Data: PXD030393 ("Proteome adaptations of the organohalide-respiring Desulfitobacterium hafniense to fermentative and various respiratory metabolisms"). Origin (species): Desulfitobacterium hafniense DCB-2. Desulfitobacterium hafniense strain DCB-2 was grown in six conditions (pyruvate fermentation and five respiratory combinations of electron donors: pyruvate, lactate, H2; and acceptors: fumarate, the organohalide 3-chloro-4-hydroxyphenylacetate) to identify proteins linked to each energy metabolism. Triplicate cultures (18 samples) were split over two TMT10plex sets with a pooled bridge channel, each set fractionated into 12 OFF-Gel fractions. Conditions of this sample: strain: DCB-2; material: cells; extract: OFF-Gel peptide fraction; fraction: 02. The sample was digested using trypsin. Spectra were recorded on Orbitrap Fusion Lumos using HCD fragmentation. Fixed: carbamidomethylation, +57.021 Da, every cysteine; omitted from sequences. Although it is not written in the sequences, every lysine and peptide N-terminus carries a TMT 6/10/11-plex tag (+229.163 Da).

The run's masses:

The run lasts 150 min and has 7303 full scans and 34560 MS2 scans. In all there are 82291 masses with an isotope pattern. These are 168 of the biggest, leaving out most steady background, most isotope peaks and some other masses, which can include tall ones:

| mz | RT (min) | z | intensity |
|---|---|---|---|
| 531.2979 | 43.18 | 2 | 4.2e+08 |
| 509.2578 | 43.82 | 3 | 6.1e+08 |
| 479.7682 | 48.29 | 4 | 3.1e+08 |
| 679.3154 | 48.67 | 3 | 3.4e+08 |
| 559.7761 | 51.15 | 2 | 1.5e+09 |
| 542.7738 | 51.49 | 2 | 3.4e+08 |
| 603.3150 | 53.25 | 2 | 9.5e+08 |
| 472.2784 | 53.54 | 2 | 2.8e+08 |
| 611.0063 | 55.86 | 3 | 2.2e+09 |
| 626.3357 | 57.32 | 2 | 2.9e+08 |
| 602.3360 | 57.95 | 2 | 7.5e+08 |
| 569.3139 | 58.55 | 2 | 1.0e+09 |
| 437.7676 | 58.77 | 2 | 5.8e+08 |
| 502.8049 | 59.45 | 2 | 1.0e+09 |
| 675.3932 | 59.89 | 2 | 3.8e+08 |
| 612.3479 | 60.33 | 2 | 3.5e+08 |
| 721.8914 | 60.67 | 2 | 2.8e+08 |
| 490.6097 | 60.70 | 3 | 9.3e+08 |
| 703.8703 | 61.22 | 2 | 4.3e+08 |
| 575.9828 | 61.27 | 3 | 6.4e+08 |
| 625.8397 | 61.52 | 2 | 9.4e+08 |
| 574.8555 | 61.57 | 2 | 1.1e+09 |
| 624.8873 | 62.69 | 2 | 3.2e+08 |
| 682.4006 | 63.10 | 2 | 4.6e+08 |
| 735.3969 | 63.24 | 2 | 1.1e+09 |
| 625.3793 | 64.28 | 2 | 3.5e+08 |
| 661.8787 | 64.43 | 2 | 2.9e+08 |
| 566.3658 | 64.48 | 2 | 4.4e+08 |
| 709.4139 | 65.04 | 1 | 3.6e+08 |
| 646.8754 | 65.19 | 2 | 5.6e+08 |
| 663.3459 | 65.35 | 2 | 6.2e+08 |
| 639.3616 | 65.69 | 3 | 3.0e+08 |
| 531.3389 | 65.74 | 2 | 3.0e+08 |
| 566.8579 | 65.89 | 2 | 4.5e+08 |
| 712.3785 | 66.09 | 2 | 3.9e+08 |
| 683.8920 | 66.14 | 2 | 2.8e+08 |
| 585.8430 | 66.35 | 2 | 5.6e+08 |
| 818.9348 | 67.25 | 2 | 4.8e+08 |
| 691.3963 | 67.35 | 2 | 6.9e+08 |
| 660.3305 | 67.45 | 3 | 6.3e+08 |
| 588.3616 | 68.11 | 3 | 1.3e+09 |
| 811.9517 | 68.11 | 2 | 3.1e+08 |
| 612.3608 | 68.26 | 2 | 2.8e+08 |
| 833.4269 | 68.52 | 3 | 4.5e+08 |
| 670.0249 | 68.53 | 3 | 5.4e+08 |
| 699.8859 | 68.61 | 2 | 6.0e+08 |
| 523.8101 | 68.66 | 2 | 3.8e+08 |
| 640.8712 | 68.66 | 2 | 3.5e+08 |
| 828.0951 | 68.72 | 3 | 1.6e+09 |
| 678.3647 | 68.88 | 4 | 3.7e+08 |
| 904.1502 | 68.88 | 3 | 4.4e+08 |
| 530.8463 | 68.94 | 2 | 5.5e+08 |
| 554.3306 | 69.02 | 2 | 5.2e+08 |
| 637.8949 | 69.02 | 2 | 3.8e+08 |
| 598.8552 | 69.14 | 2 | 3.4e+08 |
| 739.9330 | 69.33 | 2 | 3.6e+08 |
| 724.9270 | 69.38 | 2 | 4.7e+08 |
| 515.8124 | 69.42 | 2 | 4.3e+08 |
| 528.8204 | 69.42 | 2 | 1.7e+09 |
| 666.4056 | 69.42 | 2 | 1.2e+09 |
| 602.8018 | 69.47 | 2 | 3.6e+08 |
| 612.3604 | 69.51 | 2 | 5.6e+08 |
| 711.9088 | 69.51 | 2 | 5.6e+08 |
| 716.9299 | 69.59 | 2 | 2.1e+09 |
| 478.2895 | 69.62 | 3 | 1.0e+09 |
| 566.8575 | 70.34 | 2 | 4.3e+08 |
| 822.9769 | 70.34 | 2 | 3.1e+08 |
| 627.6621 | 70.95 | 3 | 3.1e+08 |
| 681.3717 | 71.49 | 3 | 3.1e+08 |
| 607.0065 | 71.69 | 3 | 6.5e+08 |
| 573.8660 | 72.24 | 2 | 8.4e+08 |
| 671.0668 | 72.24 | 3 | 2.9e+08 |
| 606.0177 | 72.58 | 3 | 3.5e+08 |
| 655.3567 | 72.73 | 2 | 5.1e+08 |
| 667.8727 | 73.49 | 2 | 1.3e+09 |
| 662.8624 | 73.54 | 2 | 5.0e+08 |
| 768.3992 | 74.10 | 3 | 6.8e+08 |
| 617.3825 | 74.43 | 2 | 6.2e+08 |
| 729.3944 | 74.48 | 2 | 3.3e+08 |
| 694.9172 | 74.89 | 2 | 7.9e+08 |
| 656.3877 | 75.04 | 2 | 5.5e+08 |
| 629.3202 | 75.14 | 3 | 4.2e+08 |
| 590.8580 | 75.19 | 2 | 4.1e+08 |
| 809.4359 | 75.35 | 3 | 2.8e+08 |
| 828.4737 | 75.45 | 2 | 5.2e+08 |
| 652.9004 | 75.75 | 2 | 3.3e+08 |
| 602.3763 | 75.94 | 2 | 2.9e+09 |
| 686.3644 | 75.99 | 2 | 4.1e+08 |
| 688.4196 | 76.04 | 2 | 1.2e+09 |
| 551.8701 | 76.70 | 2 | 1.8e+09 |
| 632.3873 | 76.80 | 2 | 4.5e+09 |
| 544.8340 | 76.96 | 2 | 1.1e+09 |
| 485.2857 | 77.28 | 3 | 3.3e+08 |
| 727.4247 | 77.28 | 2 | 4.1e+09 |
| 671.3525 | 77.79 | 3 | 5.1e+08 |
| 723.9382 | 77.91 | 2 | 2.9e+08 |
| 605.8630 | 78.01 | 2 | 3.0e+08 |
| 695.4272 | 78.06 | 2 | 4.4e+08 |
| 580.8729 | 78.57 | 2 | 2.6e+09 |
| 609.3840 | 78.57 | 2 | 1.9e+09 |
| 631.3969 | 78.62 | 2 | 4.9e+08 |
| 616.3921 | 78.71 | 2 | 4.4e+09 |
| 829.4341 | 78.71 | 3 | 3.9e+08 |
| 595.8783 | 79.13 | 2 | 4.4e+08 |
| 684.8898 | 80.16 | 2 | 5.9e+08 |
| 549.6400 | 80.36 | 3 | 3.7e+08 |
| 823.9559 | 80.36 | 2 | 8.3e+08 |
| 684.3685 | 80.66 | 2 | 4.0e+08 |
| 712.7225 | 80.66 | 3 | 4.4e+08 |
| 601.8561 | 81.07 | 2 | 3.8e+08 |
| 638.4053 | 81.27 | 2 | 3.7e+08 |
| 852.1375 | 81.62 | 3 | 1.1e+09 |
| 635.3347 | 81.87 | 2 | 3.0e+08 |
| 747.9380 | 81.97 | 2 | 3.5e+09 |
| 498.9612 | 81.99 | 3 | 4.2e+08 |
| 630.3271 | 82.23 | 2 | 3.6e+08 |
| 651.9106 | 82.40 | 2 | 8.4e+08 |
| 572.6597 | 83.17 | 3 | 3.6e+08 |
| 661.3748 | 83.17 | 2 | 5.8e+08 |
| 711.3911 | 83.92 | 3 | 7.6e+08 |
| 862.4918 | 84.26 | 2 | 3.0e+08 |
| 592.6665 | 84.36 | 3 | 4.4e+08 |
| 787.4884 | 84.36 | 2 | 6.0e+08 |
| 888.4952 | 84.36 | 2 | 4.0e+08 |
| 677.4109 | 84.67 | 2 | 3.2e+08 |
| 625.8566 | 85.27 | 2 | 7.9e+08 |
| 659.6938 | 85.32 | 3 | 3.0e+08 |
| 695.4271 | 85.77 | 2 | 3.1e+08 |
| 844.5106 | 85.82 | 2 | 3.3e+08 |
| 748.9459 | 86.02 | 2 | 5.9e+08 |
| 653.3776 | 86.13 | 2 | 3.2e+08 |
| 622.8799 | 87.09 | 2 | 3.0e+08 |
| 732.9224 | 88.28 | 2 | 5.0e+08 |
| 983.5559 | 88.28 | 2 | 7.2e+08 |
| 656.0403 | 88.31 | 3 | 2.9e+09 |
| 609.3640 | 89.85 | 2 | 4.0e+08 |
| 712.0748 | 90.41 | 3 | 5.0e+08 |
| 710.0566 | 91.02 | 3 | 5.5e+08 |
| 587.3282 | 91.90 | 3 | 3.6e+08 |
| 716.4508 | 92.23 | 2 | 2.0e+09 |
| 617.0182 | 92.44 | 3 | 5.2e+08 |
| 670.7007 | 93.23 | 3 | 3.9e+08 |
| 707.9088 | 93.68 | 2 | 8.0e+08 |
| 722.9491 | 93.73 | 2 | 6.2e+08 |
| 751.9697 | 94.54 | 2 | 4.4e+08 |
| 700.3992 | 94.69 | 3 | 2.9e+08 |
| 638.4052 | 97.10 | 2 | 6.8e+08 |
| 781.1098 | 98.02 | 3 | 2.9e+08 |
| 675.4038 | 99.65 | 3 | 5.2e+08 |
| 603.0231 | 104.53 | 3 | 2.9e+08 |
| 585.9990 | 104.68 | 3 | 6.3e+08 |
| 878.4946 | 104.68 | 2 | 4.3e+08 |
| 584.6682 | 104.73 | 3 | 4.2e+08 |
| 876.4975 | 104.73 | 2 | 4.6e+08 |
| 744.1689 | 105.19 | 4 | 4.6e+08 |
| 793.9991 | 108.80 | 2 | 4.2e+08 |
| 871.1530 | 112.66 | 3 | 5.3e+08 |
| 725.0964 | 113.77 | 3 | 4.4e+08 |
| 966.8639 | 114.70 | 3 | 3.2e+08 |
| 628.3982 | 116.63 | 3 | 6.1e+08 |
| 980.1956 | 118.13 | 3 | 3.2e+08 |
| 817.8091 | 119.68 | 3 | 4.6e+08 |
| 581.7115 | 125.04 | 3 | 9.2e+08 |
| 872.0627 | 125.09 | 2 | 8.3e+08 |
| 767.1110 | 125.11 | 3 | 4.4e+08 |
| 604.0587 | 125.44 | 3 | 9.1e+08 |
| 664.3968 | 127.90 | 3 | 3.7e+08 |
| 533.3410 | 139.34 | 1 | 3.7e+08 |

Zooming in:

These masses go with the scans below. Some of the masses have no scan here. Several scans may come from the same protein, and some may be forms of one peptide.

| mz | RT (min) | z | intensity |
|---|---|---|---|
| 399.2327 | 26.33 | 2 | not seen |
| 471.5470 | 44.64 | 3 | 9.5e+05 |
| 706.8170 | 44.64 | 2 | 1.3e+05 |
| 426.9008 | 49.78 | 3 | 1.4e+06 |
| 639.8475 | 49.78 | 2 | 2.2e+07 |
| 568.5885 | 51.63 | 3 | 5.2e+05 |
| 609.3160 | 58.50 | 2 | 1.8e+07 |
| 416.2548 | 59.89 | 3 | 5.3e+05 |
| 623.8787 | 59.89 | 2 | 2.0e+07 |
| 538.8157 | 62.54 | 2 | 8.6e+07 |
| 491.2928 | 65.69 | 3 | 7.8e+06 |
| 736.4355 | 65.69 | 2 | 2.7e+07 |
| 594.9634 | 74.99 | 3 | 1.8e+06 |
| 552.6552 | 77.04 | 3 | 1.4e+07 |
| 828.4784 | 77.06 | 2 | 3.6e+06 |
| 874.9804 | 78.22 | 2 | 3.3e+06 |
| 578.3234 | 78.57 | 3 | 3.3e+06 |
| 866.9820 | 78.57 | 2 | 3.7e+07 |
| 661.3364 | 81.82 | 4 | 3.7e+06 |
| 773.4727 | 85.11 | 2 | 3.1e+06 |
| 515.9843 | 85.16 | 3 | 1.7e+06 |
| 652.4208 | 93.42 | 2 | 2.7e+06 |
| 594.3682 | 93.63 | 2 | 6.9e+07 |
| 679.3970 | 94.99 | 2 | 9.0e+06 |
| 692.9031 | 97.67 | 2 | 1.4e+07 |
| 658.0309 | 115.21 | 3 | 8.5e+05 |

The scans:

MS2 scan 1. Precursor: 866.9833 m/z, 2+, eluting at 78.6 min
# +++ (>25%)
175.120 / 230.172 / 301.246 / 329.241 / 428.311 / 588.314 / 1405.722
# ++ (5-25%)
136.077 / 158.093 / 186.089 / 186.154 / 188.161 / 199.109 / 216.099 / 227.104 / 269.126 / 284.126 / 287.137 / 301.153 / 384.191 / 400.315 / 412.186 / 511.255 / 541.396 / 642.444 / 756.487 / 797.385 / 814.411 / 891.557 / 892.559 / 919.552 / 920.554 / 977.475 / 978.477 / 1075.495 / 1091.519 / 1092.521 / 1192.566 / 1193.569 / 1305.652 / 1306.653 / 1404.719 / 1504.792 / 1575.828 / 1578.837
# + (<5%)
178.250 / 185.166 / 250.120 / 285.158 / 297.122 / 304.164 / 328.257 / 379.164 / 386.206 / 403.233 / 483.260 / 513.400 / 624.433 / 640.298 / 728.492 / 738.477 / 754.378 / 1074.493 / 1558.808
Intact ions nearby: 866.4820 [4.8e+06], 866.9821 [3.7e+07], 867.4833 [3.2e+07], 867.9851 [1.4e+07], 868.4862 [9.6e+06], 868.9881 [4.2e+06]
Candidates:
* VVITNYPEGQVER: 0.99
Fragment ions: 230.172 -> intact tag; 329.241 -> b1; 428.311 -> b2; 301.246 -> a1; 175.120 -> y1; 588.314 -> y5; 541.396 -> b3; 756.487 -> b5; 412.186 -> internal-PEGQ; 814.411 -> y7; 227.104 -> internal-PE; 642.444 -> b4; 400.315 -> a2; 1192.566 -> y10; 136.077 -> imm Y; 284.126 -> internal-PEG; 919.552 -> b6; 797.385 -> y7-NH3; 186.089 -> internal-GQ; 216.099 -> internal-TN; 1305.652 -> y11; 199.109 -> internal-PE-CO; 977.475 -> y8; 1091.519 -> y9; 1404.719 -> y12; 158.093 -> y1-NH3; 891.557 -> a6; 287.137 -> y2-NH3; 511.255 -> internal-PEGQV; 513.400 -> a3; 379.164 -> internal-TNY; 738.477 -> b5-H2O; 386.206 -> y3-NH3; 624.433 -> b4-H2O; 728.492 -> a5; 1074.493 -> y9-NH3; 640.298 -> internal-PEGQVE; 285.158 -> internal-GQV; 304.164 -> y2; 403.233 -> y3

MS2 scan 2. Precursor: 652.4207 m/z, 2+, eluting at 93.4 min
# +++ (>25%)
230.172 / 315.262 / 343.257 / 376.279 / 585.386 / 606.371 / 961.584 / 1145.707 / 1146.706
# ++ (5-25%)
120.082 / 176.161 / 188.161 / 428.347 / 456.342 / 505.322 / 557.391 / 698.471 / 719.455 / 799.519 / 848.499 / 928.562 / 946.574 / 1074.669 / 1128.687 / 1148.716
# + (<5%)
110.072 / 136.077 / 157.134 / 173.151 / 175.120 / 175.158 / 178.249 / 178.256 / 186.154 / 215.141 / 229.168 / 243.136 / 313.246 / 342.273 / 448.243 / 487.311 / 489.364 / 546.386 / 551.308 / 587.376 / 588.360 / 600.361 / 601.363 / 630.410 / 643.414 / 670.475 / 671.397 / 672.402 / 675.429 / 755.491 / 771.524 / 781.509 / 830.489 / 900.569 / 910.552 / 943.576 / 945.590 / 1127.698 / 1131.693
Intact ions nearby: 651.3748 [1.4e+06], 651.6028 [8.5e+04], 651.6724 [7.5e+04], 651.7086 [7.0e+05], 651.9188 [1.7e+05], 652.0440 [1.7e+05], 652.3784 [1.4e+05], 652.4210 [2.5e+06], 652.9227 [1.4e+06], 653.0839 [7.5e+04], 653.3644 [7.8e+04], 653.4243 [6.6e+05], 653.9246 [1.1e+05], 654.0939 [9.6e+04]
Candidates:
* ILTEIEK: 0.25
* LITELEK: 0.25
* none of these: 0.50
Mass alone cannot separate the I and L versions.
Fragment ions (top candidate): 230.172 -> intact tag; 343.257 -> b1; 376.279 -> y1; 961.584 -> y6; 315.262 -> a1; 456.342 -> b2; 848.499 -> y5; 505.322 -> y2; 799.519 -> b5; 557.391 -> b3; 928.562 -> b6; 428.347 -> a2; 830.489 -> y5-H2O; 643.414 -> p-H2O 2+; 781.509 -> b5-H2O; 900.569 -> a6; 943.576 -> y6-H2O; 771.524 -> a5; 910.552 -> b6-H2O; 487.311 -> y2-H2O

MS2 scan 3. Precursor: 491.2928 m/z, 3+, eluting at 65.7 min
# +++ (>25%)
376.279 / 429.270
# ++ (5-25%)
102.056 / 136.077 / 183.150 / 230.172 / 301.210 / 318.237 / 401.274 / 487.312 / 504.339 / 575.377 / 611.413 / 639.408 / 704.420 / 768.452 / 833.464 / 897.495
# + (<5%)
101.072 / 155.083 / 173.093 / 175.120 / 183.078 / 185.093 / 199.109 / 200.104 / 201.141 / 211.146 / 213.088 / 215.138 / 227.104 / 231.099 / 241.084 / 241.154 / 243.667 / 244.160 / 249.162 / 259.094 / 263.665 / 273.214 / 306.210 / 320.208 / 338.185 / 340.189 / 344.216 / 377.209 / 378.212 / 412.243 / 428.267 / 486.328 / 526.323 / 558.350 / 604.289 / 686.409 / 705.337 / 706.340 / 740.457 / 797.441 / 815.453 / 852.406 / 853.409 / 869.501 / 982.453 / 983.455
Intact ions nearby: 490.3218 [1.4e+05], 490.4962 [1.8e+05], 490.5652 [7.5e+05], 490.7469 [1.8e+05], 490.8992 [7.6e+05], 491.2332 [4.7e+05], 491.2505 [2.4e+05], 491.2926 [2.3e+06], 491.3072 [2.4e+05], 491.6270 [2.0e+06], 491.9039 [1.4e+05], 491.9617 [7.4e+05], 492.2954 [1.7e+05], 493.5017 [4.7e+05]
Candidates:
* AQPLEEAQK: 0.99
Fragment ions: 429.270 -> b2; 376.279 -> y1; 504.339 -> y2; 230.172 -> intact tag; 639.408 -> b4; 768.452 -> b5; 575.377 -> y3; 301.210 -> b1; 487.312 -> y2-NH3; 704.420 -> y4; 611.413 -> a4; 102.056 -> imm E; 833.464 -> y5; 401.274 -> a2; 897.495 -> b6; 183.150 -> internal-PL-CO; 740.457 -> a5; 526.323 -> b3; 259.094 -> internal-EE; 241.084 -> internal-EE-H2O; 244.160 -> y2-NH3 2+; 273.214 -> a1; 686.409 -> y4-H2O; 815.453 -> y5-H2O; 340.189 -> internal-PLE; 486.328 -> y2-H2O; 412.243 -> b2-NH3; 211.146 -> internal-PL; 200.104 -> internal-AQ; 231.099 -> internal-EE-CO; 558.350 -> y3-NH3; 869.501 -> a6; 101.072 -> imm Q

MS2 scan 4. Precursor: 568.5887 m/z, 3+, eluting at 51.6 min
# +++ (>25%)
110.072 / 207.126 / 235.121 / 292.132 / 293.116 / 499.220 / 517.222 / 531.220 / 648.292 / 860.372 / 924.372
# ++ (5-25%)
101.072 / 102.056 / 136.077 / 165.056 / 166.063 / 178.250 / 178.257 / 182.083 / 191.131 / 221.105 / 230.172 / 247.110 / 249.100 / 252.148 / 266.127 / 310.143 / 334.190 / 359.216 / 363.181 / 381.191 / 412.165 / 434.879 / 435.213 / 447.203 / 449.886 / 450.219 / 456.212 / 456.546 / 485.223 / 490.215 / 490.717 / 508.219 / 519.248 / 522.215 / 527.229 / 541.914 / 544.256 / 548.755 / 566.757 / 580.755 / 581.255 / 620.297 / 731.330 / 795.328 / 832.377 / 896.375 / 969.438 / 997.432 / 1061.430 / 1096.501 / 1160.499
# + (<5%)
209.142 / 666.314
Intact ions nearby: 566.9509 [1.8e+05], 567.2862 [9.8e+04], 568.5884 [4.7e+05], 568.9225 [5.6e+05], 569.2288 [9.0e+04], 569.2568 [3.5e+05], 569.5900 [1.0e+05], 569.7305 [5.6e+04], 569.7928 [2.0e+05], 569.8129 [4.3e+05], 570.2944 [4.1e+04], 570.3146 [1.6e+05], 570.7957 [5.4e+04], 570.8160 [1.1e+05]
Candidates:
* ECEM[+15.9949]EHVPHQY: 0.99
Fragment ions: 110.072 -> imm H; 292.132 -> y2-H2O; 860.372 -> b5-CH4SO; 648.292 -> b3; 531.220 -> b6 2+; 924.372 -> b5; 293.116 -> y2-NH3; 997.432 -> b6-CH4SO; 519.248 -> b2; 101.072 -> imm Q; 136.077 -> imm Y; 1061.430 -> b6; 731.330 -> b4-CH4SO; 620.297 -> a3; 182.083 -> y1; 544.256 -> y4; 527.229 -> y4-NH3; 359.216 -> b1; 1096.501 -> b7-CH4SO; 795.328 -> b4; 230.172 -> intact tag; 102.056 -> imm E; 447.203 -> y3; 1160.499 -> b7; 580.755 -> b7 2+; 310.143 -> y2; 363.181 -> internal-PHQ; 896.375 -> a5; 522.215 -> b6-H2O 2+; 334.190 -> internal-HVP

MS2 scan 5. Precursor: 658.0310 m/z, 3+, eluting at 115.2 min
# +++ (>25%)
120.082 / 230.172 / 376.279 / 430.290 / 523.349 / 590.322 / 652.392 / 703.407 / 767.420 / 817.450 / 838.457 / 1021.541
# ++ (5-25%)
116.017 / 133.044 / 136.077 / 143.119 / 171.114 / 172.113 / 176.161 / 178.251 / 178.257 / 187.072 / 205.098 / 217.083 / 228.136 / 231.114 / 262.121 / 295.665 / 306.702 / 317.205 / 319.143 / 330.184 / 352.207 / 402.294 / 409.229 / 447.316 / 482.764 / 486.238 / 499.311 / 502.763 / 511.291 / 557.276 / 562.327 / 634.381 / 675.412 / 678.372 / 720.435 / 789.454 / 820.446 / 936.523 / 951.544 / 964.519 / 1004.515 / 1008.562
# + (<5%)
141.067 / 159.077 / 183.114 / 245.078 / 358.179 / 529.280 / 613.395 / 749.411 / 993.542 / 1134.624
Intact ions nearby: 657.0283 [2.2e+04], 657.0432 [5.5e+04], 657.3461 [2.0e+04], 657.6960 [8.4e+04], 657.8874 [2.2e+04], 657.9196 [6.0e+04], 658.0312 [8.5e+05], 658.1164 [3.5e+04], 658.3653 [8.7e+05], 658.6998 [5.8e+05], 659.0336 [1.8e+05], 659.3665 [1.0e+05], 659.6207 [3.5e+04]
Candidates:
* SICLNFGLADEFK: 0.99
Fragment ions: 817.450 -> b5; 590.322 -> b3; 120.082 -> imm F; 523.349 -> y2; 376.279 -> y1; 1021.541 -> b7; 767.420 -> y4; 838.457 -> y5; 230.172 -> intact tag; 703.407 -> b4; 430.290 -> b2; 652.392 -> y3; 964.519 -> b6; 317.205 -> b1; 1004.515 -> b7-NH3; 634.381 -> y3-H2O; 789.454 -> a5; 675.412 -> a4; 562.327 -> a3; 1008.562 -> y7; 143.119 -> internal-GL-CO; 228.136 -> internal-LN; 936.523 -> a6; 171.114 -> internal-GL; 133.044 -> imm C(cam); 187.072 -> internal-AD; 402.294 -> a2; 262.121 -> internal-NF; 951.544 -> y6; 319.143 -> internal-NFG; 205.098 -> internal-FG; 217.083 -> internal-DE-CO; 820.446 -> y5-H2O; 749.411 -> y4-H2O; 245.078 -> internal-DE; 1134.624 -> b8; 993.542 -> a7; 159.077 -> internal-AD-CO

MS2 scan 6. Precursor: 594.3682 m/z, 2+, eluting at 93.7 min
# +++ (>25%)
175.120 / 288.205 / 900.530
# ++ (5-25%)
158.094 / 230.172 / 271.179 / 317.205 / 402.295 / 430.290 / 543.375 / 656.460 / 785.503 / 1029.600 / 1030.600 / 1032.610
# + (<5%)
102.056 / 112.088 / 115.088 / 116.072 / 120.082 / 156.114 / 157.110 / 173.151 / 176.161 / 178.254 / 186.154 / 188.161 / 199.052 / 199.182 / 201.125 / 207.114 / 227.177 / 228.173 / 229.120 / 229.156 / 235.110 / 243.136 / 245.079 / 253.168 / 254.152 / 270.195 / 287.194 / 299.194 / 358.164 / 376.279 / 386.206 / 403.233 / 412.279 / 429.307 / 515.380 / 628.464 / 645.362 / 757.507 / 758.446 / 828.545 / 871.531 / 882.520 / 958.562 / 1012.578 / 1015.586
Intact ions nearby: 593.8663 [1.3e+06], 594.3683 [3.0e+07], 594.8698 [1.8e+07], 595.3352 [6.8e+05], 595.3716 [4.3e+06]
Candidates:
* SIILEDLR: 0.99
Fragment ions: 288.205 -> y2; 900.530 -> b6; 175.120 -> y1; 543.375 -> b3; 430.290 -> b2; 317.205 -> b1; 230.172 -> intact tag; 656.460 -> b4; 271.179 -> y2-NH3; 402.295 -> a2; 785.503 -> b5; 158.094 -> y1-NH3; 515.380 -> a3; 403.233 -> y3; 201.125 -> internal-DL-CO; 758.446 -> y6; 871.531 -> y7; 358.164 -> internal-LED; 227.177 -> internal-II; 412.279 -> b2-H2O; 199.182 -> internal-II-CO; 645.362 -> y5; 386.206 -> y3-NH3; 757.507 -> a5; 229.120 -> internal-DL; 882.520 -> b6-H2O; 112.088 -> imm R-NH3; 270.195 -> y2-H2O; 243.136 -> internal-LE; 102.056 -> imm E; 157.110 -> y1-H2O; 245.079 -> internal-ED; 628.464 -> a4

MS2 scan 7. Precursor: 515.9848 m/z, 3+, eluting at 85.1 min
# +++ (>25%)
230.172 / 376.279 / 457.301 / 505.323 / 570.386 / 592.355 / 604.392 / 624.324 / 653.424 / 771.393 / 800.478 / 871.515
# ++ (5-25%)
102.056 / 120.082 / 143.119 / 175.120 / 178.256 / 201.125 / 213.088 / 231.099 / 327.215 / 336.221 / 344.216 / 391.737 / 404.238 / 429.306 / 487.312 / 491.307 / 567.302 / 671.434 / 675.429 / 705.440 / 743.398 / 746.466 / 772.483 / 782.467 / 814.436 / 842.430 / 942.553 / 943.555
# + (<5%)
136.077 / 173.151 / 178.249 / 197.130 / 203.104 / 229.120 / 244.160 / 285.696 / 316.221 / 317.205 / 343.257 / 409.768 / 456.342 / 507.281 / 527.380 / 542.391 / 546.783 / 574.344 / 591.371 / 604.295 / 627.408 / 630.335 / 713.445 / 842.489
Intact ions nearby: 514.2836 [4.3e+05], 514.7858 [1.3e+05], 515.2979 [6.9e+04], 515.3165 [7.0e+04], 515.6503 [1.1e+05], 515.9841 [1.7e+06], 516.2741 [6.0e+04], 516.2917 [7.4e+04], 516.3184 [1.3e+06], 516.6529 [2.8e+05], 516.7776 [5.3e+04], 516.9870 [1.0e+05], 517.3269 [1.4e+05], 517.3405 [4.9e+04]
Candidates:
* NIITEAAVEK: 0.99
Fragment ions: 505.323 -> y2; 376.279 -> y1; 457.301 -> b2; 800.478 -> b5; 230.172 -> intact tag; 570.386 -> b3; 604.392 -> y3; 653.424 -> b4-H2O; 871.515 -> b6; 671.434 -> b4; 344.216 -> b1; 675.429 -> y4; 102.056 -> imm E; 943.555 -> b7 isotope; 429.306 -> a2; 942.553 -> b7; 487.312 -> y2-H2O; 231.099 -> internal-TE; 782.467 -> b5-H2O; 772.483 -> a5; 746.466 -> y5; 213.088 -> internal-TE-H2O; 201.125 -> internal-VE-CO; 203.104 -> internal-TE-CO; 229.120 -> internal-VE; 542.391 -> a3; 244.160 -> y2-H2O 2+; 316.221 -> a1

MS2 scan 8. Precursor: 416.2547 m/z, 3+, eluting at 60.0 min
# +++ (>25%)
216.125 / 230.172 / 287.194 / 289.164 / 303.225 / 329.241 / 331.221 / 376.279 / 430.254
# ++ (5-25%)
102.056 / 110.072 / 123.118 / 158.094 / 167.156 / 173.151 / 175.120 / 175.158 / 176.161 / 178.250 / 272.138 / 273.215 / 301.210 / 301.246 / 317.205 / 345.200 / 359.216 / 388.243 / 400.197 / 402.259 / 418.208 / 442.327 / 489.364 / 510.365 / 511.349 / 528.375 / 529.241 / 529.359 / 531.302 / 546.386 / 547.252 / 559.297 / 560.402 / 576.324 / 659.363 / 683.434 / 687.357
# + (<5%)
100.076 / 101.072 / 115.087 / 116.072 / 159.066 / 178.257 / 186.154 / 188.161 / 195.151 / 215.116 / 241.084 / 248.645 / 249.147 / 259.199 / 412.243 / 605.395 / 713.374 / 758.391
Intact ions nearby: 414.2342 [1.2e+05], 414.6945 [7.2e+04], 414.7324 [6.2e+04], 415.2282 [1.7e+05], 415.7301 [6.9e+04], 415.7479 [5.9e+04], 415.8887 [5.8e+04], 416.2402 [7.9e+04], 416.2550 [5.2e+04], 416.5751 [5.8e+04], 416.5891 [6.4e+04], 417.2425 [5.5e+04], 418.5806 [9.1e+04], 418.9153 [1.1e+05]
Candidates:
* AEEQAIK: 0.99
Fragment ions: 230.172 -> intact tag; 376.279 -> y1; 430.254 -> b2; 559.297 -> b3; 489.364 -> y2; 102.056 -> imm E; 687.357 -> b4; 301.210 -> b1; 531.302 -> a3; 560.402 -> y3; 402.259 -> a2; 659.363 -> a4; 273.215 -> a1; 101.072 -> imm Q; 412.243 -> b2-H2O; 758.391 -> b5

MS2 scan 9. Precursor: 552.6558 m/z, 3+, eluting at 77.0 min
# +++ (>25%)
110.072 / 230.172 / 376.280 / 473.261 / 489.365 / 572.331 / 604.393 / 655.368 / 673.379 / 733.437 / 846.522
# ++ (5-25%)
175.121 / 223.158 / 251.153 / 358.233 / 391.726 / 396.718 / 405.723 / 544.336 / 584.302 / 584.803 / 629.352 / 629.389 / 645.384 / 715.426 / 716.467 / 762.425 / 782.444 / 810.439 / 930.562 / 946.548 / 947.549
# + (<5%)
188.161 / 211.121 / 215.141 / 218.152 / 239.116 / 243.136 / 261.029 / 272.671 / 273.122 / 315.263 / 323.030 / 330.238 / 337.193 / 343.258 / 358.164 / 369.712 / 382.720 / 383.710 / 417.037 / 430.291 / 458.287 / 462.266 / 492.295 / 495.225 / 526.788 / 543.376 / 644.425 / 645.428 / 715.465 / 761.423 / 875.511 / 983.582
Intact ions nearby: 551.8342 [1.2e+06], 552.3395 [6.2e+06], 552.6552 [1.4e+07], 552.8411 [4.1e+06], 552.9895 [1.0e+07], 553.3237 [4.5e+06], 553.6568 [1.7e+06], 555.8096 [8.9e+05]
Candidates:
* QDVTHLEDLK: 0.99
Fragment ions: 110.072 -> imm H; 673.379 -> b4; 473.261 -> b2; 733.437 -> y4; 489.365 -> y2; 572.331 -> b3; 230.172 -> intact tag; 655.368 -> b4-H2O; 604.393 -> y3; 376.280 -> y1; 846.522 -> y5; 405.723 -> b5 2+; 810.439 -> b5; 396.718 -> b5-H2O 2+; 358.233 -> b1; 715.426 -> y4-H2O; 645.384 -> a4; 584.803 -> b8 2+ isotope; 544.336 -> a3; 223.158 -> internal-HL-CO; 251.153 -> internal-HL; 584.302 -> b8 2+; 782.444 -> a5; 215.141 -> internal-LE-CO; 211.121 -> internal-TH-CO; 239.116 -> internal-TH; 526.788 -> b7 2+; 492.295 -> y6 2+; 243.136 -> internal-LE; 462.266 -> b6 2+; 358.164 -> internal-LED; 330.238 -> a1; 983.582 -> y6; 495.225 -> internal-HLED

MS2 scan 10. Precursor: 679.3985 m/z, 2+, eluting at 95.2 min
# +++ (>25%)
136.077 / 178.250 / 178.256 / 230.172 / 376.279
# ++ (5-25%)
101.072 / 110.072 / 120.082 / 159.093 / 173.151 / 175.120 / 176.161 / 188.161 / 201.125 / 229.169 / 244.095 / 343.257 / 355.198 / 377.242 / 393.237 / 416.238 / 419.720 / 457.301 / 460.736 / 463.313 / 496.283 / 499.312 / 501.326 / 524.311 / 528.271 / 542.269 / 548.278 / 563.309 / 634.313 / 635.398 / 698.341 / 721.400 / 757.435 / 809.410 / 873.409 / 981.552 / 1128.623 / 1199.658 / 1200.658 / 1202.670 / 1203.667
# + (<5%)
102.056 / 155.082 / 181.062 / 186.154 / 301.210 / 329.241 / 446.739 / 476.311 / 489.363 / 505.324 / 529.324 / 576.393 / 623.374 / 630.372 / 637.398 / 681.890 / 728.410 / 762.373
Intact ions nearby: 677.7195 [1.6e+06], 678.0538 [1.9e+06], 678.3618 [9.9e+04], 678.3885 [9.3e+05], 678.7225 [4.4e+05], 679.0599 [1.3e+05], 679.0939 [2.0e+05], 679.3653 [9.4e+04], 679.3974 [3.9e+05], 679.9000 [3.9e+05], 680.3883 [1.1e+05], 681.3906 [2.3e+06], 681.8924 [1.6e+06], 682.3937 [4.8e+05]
Candidates:
* FFLSEEK: 0.95
Fragment ions: 230.172 -> intact tag; 376.279 -> y1; 120.082 -> imm F; 377.242 -> b1; 524.311 -> b2; 721.400 -> y4; 981.552 -> y6; 505.324 -> y2; 637.398 -> b3; 102.056 -> imm E

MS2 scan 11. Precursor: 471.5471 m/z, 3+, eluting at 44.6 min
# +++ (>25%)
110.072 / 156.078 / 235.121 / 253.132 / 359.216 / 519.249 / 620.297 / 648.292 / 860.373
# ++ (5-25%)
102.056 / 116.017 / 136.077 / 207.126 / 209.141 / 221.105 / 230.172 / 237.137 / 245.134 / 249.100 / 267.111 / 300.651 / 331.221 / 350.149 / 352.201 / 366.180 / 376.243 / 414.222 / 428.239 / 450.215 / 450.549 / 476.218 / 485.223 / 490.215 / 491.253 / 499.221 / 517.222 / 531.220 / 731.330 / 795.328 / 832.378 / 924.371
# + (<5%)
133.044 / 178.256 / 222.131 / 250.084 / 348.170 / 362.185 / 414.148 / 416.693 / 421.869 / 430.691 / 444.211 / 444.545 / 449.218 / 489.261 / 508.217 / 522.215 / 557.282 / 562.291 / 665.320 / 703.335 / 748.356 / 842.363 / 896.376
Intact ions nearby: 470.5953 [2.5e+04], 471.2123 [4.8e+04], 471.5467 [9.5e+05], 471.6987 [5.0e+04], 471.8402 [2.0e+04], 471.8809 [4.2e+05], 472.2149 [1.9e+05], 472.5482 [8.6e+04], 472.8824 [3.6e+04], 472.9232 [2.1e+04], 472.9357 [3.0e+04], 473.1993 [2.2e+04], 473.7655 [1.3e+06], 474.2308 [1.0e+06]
Against scan 4, this peptide measures about 291.12 Da lighter. The peaks in common include scan 4's b1, b2, b3, b4, b5 and b6 2+. Shifted by that mass: that scan's y3 to 156.078 (y1 here), y4 to 253.132 (y2 here).
Candidates:
* ECEM[+15.9949]EHVPH: 0.99
Fragment ions: 110.072 -> imm H; 156.078 -> y1; 253.132 -> y2; 648.292 -> b3; 519.249 -> b2; 235.121 -> y2-H2O; 860.373 -> b5-CH4SO; 359.216 -> b1; 620.297 -> a3; 102.056 -> imm E; 731.330 -> b4-CH4SO; 245.134 -> y4 2+; 924.371 -> b5; 491.253 -> a2; 209.141 -> internal-HV-CO; 230.172 -> intact tag; 267.111 -> internal-EH; 352.201 -> y3; 795.328 -> b4; 249.100 -> internal-EH-H2O; 531.220 -> b6 2+; 237.137 -> internal-HV; 366.180 -> internal-EHV; 300.651 -> y5-H2O 2+; 331.221 -> a1; 450.215 -> p-CH4SO 3+; 133.044 -> imm C(cam); 896.376 -> a5; 489.261 -> y4; 522.215 -> b6-H2O 2+; 348.170 -> internal-EHV-H2O; 414.148 -> internal-M[+15.9949]EH

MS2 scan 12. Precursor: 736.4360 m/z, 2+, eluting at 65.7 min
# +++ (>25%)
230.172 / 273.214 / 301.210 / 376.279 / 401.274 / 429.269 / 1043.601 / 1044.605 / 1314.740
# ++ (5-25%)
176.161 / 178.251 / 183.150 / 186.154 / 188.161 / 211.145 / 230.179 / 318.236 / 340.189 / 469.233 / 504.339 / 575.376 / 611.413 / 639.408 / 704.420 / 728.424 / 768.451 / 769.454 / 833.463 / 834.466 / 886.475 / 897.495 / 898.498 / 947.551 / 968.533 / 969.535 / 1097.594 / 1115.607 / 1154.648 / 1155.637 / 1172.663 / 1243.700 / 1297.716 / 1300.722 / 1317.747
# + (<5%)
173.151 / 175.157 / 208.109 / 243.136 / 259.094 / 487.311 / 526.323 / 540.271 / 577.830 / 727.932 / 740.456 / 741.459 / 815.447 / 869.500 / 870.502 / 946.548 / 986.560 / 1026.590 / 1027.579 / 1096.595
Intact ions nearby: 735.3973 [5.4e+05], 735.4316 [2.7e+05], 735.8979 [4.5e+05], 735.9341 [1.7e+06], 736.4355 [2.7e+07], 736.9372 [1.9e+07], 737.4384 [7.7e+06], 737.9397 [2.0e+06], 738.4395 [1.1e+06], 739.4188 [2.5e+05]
The same neutral mass as scan 3, in a different charge state and at about the same time. The peaks in common include that scan's b4, b5, b6, y1, y2, y3, y4 and y5.
Candidates:
* AQPLEEAQK: 0.99
Fragment ions: 230.172 -> intact tag; 429.269 -> b2; 301.210 -> b1; 273.214 -> a1; 401.274 -> a2; 376.279 -> y1; 1043.601 -> y7; 575.376 -> y3; 504.339 -> y2; 704.420 -> y4; 768.451 -> b5; 897.495 -> b6; 833.463 -> y5; 639.408 -> b4; 611.413 -> a4; 183.150 -> internal-PL-CO; 340.189 -> internal-PLE; 469.233 -> internal-PLEE; 211.145 -> internal-PL; 968.533 -> b7; 946.548 -> y6; 740.456 -> a5; 243.136 -> internal-LE; 526.323 -> b3; 540.271 -> internal-PLEEA; 815.447 -> y5-H2O; 487.311 -> y2-NH3; 1096.595 -> b8; 869.500 -> a6; 259.094 -> internal-EE

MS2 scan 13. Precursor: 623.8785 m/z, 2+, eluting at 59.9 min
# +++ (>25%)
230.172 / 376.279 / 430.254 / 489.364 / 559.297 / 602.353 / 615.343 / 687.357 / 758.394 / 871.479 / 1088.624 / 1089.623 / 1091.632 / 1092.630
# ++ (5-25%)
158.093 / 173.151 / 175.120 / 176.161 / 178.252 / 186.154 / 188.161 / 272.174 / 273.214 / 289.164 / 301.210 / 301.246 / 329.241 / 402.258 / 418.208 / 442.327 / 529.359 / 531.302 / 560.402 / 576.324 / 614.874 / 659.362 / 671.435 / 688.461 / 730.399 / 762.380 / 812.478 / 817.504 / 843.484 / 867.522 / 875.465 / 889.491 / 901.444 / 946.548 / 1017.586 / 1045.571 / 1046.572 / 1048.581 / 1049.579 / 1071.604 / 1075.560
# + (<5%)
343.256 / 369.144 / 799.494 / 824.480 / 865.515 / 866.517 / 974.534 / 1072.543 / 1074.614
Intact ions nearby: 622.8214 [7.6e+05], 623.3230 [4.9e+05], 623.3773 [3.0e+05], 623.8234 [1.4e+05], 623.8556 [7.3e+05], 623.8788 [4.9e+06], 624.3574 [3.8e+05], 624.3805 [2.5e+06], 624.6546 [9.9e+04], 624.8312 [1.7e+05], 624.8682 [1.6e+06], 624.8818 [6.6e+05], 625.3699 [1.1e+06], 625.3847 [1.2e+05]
The same neutral mass as scan 8, at another charge and at about the same time. Shared peaks include that scan's b1, b2, b3, b4, b5, y1, y2 and y3.
Candidates:
* AEEQAIK: 0.99
Fragment ions: 230.172 -> intact tag; 758.394 -> b5; 687.357 -> b4; 376.279 -> y1; 871.479 -> b6; 559.297 -> b3; 430.254 -> b2; 489.364 -> y2; 301.210 -> b1; 560.402 -> y3; 946.548 -> y6; 688.461 -> y4; 273.214 -> a1; 817.504 -> y5; 531.302 -> a3; 659.362 -> a4; 402.258 -> a2; 730.399 -> a5; 843.484 -> a6; 614.874 -> p-H2O 2+; 671.435 -> y4-NH3; 799.494 -> y5-H2O

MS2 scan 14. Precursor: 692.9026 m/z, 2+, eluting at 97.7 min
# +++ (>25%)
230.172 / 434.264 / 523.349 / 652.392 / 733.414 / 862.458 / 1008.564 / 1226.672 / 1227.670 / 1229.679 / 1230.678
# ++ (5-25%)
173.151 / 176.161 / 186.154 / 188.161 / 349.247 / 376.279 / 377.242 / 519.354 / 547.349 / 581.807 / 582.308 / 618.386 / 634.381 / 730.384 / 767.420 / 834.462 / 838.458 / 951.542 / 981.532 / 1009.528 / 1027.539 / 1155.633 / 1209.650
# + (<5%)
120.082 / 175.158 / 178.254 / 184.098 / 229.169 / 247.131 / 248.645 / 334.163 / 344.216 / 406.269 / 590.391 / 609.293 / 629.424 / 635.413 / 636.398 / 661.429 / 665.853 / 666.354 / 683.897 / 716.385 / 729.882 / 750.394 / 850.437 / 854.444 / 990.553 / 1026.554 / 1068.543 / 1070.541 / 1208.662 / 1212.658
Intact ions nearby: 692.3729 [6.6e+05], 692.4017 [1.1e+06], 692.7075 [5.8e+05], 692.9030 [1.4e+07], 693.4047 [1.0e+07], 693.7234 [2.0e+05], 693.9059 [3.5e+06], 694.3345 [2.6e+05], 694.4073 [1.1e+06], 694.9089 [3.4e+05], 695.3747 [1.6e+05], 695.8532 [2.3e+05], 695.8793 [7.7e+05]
Compared with scan 5, the neutral mass is about 587.28 Da lighter. The peaks in common include that scan's y1, y2, y3, y4, y5, y6 and y7. Shifted by that mass: that scan's b6 to 377.242 (b1 here), b7 to 434.264 (b2 here), b8 to 547.349 (b3 here).
Candidates:
* FGLADEFK: 0.99
Fragment ions: 230.172 -> intact tag; 733.414 -> b5; 652.392 -> y3; 434.264 -> b2; 1008.564 -> y7; 862.458 -> b6; 523.349 -> y2; 547.349 -> b3; 376.279 -> y1; 377.242 -> b1; 838.458 -> y5; 519.354 -> a3; 767.420 -> y4; 349.247 -> a1; 618.386 -> b4; 834.462 -> a6; 634.381 -> y3-H2O; 981.532 -> a7; 951.542 -> y6; 1009.528 -> b7; 683.897 -> p-H2O 2+; 120.082 -> imm F; 590.391 -> a4; 406.269 -> a2; 990.553 -> y7-H2O; 750.394 -> y4-NH3

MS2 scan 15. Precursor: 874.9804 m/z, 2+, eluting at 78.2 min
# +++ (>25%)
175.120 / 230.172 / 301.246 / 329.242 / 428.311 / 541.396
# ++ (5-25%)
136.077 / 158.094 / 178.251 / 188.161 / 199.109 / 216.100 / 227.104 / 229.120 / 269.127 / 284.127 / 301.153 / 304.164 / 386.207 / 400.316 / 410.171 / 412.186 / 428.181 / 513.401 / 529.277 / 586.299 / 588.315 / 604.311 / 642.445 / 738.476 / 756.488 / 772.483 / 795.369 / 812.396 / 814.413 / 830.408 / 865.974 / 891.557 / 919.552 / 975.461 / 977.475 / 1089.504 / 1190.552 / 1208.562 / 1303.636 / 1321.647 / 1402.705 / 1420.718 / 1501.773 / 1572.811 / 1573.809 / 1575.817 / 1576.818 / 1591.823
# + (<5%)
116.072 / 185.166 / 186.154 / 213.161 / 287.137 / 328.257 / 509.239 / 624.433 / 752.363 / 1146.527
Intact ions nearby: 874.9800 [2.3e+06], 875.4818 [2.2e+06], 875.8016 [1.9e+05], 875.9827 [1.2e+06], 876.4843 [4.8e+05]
Relative to scan 1, the neutral mass is about 15.99 Da heavier. Shared peaks include scan 1's b2, b3, b4, b5, b6, y1, y2 and y5. Moved by the same mass: scan 1's y7 to 830.408, y10 to 1208.562, y11 to 1321.647, y12 to 1420.718.
Candidates:
* VVITNYP[+15.9949]EGQVER: 0.70
* none of these: 0.30
Fragment ions: 230.172 -> intact tag; 329.242 -> b1; 428.311 -> b2; 301.246 -> a1; 175.120 -> y1; 541.396 -> b3; 756.488 -> b5; 1402.705 -> y12-H2O; 1303.636 -> y11-H2O; 642.445 -> b4; 919.552 -> b6; 1190.552 -> y10-H2O; 588.315 -> y5; 400.316 -> a2; 865.974 -> p-H2O 2+; 812.396 -> y7-H2O; 136.077 -> imm Y; 1089.504 -> y9-H2O; 891.557 -> a6; 1208.562 -> y10; 1321.647 -> y11; 1420.718 -> y12; 428.181 -> internal-P[+15.9949]EGQ; 158.094 -> y1-NH3; 975.461 -> y8-H2O; 830.408 -> y7; 304.164 -> y2; 229.120 -> internal-VE; 216.100 -> internal-TN; 513.401 -> a3; 738.476 -> b5-H2O; 386.207 -> y3-NH3; 287.137 -> y2-NH3; 185.166 -> internal-VI-CO; 624.433 -> b4-H2O; 213.161 -> internal-VI

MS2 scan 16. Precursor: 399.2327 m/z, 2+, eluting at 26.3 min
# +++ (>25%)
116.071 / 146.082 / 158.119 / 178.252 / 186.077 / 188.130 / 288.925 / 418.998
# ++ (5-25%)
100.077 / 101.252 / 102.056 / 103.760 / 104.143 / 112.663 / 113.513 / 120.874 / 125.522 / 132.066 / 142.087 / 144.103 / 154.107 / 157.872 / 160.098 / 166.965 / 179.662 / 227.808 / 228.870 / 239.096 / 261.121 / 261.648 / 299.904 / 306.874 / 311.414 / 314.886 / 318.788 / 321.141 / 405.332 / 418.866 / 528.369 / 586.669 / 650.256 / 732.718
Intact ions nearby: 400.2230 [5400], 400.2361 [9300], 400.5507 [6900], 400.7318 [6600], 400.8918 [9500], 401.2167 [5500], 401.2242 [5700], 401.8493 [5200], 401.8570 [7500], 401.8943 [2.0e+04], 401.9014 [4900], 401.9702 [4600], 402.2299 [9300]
Candidates: no peptide assigned

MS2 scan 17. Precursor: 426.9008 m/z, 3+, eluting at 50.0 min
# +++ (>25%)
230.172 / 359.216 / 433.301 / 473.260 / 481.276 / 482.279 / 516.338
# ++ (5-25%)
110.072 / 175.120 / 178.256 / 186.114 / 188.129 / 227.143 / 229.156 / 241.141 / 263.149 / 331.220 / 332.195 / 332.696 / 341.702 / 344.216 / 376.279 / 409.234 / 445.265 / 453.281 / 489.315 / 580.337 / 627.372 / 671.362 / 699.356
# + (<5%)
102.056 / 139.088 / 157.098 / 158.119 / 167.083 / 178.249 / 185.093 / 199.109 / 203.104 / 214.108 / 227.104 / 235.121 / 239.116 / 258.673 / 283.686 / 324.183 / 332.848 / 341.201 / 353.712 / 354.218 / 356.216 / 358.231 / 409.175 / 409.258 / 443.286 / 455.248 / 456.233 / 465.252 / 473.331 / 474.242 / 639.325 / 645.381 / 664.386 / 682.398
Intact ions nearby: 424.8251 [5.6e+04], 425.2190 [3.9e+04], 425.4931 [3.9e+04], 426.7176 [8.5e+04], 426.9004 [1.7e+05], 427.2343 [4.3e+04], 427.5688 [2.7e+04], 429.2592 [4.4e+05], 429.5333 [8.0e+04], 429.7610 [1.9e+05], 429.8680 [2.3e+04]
Candidates:
* ENPEM[+15.9949]GK: 0.98
Fragment ions: 473.260 -> b2; 516.338 -> y3-CH4SO; 433.301 -> y2; 230.172 -> intact tag; 359.216 -> b1; 445.265 -> a2; 376.279 -> y1; 580.337 -> y3; 331.220 -> a1; 699.356 -> b4; 671.362 -> a4; 456.233 -> b2-NH3; 645.381 -> y4-CH4SO; 455.248 -> b2-H2O; 102.056 -> imm E

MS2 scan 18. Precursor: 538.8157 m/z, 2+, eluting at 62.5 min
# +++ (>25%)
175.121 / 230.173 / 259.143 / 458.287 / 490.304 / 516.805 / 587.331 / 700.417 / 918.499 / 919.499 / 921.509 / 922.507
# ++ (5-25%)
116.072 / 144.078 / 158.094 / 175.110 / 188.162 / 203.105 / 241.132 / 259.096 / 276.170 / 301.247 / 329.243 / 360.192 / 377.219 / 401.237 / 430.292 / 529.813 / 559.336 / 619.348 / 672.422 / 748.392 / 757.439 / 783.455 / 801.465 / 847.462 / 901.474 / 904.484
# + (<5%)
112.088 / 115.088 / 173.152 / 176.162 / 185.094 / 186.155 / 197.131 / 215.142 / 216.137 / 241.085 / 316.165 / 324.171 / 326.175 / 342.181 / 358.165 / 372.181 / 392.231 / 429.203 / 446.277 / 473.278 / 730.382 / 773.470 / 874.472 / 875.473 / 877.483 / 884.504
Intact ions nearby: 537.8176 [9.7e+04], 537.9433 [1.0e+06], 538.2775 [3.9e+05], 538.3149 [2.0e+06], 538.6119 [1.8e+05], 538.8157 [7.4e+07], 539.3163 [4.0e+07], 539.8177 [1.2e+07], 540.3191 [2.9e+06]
Candidates:
* VEEITTR: 0.99
Fragment ions: 587.331 -> b3; 175.121 -> y1; 230.173 -> intact tag; 700.417 -> b4; 458.287 -> b2; 490.304 -> y4; 259.143 -> y2-NH3; 329.243 -> b1; 748.392 -> y6; 301.247 -> a1; 158.094 -> y1-NH3; 559.336 -> a3; 619.348 -> y5; 801.465 -> b5; 360.192 -> y3-NH3; 529.813 -> p-H2O 2+; 259.096 -> internal-EE; 783.455 -> b5-H2O; 276.170 -> y2; 672.422 -> a4; 377.219 -> y3; 203.105 -> internal-TT; 430.292 -> a2; 175.110 -> internal-TT-CO; 185.094 -> internal-TT-H2O; 241.085 -> internal-EE-H2O; 215.142 -> internal-IT; 372.181 -> internal-EEI; 773.470 -> a5; 112.088 -> imm R-NH3; 730.382 -> y6-H2O; 884.504 -> b6-H2O; 473.278 -> y4-NH3; 197.131 -> internal-IT-H2O

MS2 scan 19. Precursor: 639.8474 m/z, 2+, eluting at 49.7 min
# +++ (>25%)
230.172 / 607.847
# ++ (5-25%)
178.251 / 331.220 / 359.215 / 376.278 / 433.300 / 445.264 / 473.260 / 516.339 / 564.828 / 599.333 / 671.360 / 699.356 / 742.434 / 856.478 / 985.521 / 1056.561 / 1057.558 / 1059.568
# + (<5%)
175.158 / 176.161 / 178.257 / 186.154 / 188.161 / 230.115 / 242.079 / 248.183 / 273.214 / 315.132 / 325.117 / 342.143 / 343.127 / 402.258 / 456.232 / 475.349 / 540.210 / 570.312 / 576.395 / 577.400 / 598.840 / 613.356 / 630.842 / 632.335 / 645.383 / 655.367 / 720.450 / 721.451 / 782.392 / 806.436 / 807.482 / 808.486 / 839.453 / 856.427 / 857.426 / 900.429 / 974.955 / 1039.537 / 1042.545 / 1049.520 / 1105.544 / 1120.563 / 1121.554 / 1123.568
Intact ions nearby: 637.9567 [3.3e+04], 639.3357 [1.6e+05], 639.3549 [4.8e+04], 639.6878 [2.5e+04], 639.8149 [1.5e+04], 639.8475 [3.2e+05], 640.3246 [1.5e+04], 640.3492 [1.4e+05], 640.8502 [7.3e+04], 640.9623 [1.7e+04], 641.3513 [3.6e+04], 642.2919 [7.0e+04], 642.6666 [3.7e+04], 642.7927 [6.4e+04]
The same neutral mass as scan 17, at another charge and at about the same time. Recurring here: that scan's b1, b2, b4, y1 and y2.
Candidates:
* ENPEM[+15.9949]GK: 0.99
Fragment ions: 607.847 -> p-CH4SO 2+; 230.172 -> intact tag; 742.434 -> y5-CH4SO; 473.260 -> b2; 359.215 -> b1; 376.278 -> y1; 856.478 -> y6-CH4SO; 516.339 -> y3-CH4SO; 433.300 -> y2; 445.264 -> a2; 331.220 -> a1; 699.356 -> b4; 671.360 -> a4; 645.383 -> y4-CH4SO; 806.436 -> y5; 782.392 -> b5-CH4SO; 570.312 -> b3; 456.232 -> b2-NH3; 630.842 -> p-H2O 2+

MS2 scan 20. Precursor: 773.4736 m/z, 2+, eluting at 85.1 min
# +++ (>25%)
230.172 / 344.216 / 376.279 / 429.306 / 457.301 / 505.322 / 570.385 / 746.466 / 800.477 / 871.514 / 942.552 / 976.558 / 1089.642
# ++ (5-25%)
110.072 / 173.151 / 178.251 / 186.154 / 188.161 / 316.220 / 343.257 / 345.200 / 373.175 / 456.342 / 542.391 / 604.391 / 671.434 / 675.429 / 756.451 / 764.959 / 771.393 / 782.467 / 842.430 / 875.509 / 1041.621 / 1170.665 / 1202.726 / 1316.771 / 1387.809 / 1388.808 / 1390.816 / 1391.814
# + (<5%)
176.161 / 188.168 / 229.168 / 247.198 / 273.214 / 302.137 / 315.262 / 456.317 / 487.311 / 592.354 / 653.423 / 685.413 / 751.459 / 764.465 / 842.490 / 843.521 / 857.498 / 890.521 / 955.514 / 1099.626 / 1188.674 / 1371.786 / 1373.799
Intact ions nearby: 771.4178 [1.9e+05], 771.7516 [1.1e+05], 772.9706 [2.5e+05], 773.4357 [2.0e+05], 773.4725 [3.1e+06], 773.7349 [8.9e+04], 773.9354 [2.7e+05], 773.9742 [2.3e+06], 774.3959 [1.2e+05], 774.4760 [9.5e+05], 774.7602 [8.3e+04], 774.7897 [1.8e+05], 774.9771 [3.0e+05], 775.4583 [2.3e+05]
The same neutral mass as scan 7, in a different charge state and at about the same time. The peaks in common include that scan's b5, b6, b7, y1, y2, y3, y4 and y5.
Candidates:
* NIITEAAVEK: 0.99
Fragment ions: 230.172 -> intact tag; 344.216 -> b1; 457.301 -> b2; 376.279 -> y1; 976.558 -> y7; 429.306 -> a2; 942.552 -> b7; 871.514 -> b6; 570.385 -> b3; 800.477 -> b5; 505.322 -> y2; 746.466 -> y5; 1089.642 -> y8; 604.391 -> y3; 675.429 -> y4; 875.509 -> y6; 1041.621 -> b8; 671.434 -> b4; 316.220 -> a1; 1202.726 -> y9; 1170.665 -> b9; 764.959 -> p-NH3 2+; 782.467 -> b5-H2O; 542.391 -> a3; 373.175 -> internal-TEAA; 302.137 -> internal-TEA; 653.423 -> b4-H2O; 764.465 -> p-H2O 2+; 487.311 -> y2-H2O; 843.521 -> a6; 857.498 -> y6-H2O
Apparently also in the isolation window: SSYGFAITDK, charge 2, m/z 773.94; its peaks: 592.354 -> y3; 771.393 -> b5; 842.430 -> b6; 955.514 -> b7

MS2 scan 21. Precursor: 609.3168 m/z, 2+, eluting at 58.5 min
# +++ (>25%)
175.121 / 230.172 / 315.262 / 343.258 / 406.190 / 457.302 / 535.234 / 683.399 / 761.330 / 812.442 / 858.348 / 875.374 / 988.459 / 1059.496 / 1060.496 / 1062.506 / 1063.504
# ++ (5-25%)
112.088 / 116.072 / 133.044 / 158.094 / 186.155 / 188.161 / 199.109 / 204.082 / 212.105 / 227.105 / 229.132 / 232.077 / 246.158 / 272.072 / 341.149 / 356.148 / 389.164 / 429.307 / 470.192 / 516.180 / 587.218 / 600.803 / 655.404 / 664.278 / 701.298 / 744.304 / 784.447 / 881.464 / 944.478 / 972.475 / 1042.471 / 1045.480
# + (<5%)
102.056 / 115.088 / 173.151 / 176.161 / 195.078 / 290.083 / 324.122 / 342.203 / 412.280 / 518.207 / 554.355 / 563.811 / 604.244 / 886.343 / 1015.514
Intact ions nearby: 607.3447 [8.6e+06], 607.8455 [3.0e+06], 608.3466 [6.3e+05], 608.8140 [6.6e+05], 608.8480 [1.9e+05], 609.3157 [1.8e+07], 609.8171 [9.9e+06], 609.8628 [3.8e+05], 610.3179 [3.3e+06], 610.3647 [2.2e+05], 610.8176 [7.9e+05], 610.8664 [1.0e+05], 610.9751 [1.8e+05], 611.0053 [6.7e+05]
Candidates:
* LNPEECAR: 0.99
Fragment ions: 230.172 -> intact tag; 457.302 -> b2; 761.330 -> y6; 875.374 -> y7; 175.121 -> y1; 343.258 -> b1; 812.442 -> b5; 683.399 -> b4; 535.234 -> y4; 315.262 -> a1; 406.190 -> y3; 858.348 -> y7-NH3; 744.304 -> y6-NH3; 784.447 -> a5; 972.475 -> b6; 356.148 -> internal-PEE; 158.094 -> y1-NH3; 389.164 -> y3-NH3; 227.105 -> internal-PE; 429.307 -> a2; 655.404 -> a4; 133.044 -> imm C(cam); 229.132 -> y2-NH3; 944.478 -> a6; 246.158 -> y2; 516.180 -> internal-PEEC; 199.109 -> internal-PE-CO; 204.082 -> internal-CA-CO; 232.077 -> internal-CA; 600.803 -> p-NH3 2+; 212.105 -> internal-NP; 587.218 -> internal-PEECA; 341.149 -> internal-NPE; 470.192 -> internal-NPEE; 272.072 -> internal-EC-H2O; 112.088 -> imm R-NH3; 664.278 -> y5; 554.355 -> b3; 290.083 -> internal-EC; 518.207 -> y4-NH3; 102.056 -> imm E

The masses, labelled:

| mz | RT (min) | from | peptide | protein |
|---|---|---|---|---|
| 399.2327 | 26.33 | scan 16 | no label | - |
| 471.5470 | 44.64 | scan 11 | ECEM[+15.9949]EHVPH | glnS |
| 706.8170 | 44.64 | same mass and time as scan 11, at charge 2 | ECEM[+15.9949]EHVPH | glnS |
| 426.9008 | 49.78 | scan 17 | ENPEM[+15.9949]GK | glnS |
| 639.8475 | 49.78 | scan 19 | ENPEM[+15.9949]GK | glnS |
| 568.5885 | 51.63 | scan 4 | ECEM[+15.9949]EHVPHQY | glnS |
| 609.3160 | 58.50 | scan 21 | LNPEECAR | RNA binding S1 domain protein (B8G2C6) |
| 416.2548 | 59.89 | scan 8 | AEEQAIK | RNA binding S1 domain protein (B8G2C6) |
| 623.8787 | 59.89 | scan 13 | AEEQAIK | RNA binding S1 domain protein (B8G2C6) |
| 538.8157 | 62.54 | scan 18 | VEEITTR | glnS |
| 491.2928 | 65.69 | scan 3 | AQPLEEAQK | RNA binding S1 domain protein (B8G2C6) |
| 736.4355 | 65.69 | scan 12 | AQPLEEAQK | RNA binding S1 domain protein (B8G2C6) |
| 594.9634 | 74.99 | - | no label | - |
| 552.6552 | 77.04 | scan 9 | QDVTHLEDLK | RNA binding S1 domain protein (B8G2C6) |
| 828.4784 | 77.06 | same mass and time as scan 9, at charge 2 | QDVTHLEDLK | RNA binding S1 domain protein (B8G2C6) |
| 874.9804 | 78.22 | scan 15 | VVITNYP[+15.9949]EGQVER (uncertain) | glnS, if the peptide is right |
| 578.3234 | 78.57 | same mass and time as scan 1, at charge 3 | VVITNYPEGQVER | glnS |
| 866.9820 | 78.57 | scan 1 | VVITNYPEGQVER | glnS |
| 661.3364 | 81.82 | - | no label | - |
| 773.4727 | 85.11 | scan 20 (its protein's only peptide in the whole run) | NIITEAAVEK | Serine-type D-Ala-D-Ala carboxypeptidase (B8FWF9) (rests on one peptide) |
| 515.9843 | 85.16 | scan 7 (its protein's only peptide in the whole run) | NIITEAAVEK | Serine-type D-Ala-D-Ala carboxypeptidase (B8FWF9) (rests on one peptide) |
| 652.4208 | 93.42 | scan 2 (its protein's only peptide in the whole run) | ILTEIEK (only a guess) | ABC-1 domain protein (B8G1L3), if the peptide is right (rests on one peptide) |
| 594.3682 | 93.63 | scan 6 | SIILEDLR | glnS |
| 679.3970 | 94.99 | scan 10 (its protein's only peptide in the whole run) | FFLSEEK | Phosphodiester glycosidase domain-containing protein (B8FX84) (rests on one peptide) |
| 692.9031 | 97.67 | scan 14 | FGLADEFK | glnS |
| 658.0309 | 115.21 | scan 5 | SICLNFGLADEFK | glnS |

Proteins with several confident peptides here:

- Scans 1, 4, 5, 6, 11, 14, 17, 18 and 19: 8 peptides of Glutamine--tRNA ligase (glnS, B8G0E0). These scans cover residues 13-20, 24-30, 46-58, 245-255, 350-362 and 370-376 of its 540 residues. Scan 15 may belong here too.
- Scans 3, 8, 9, 12, 13 and 21: 4 peptides of RNA binding S1 domain protein (Dhaf_1388, B8G2C6). These scans cover residues 134-142, 288-294, 590-597 and 631-640 of its 721 residues.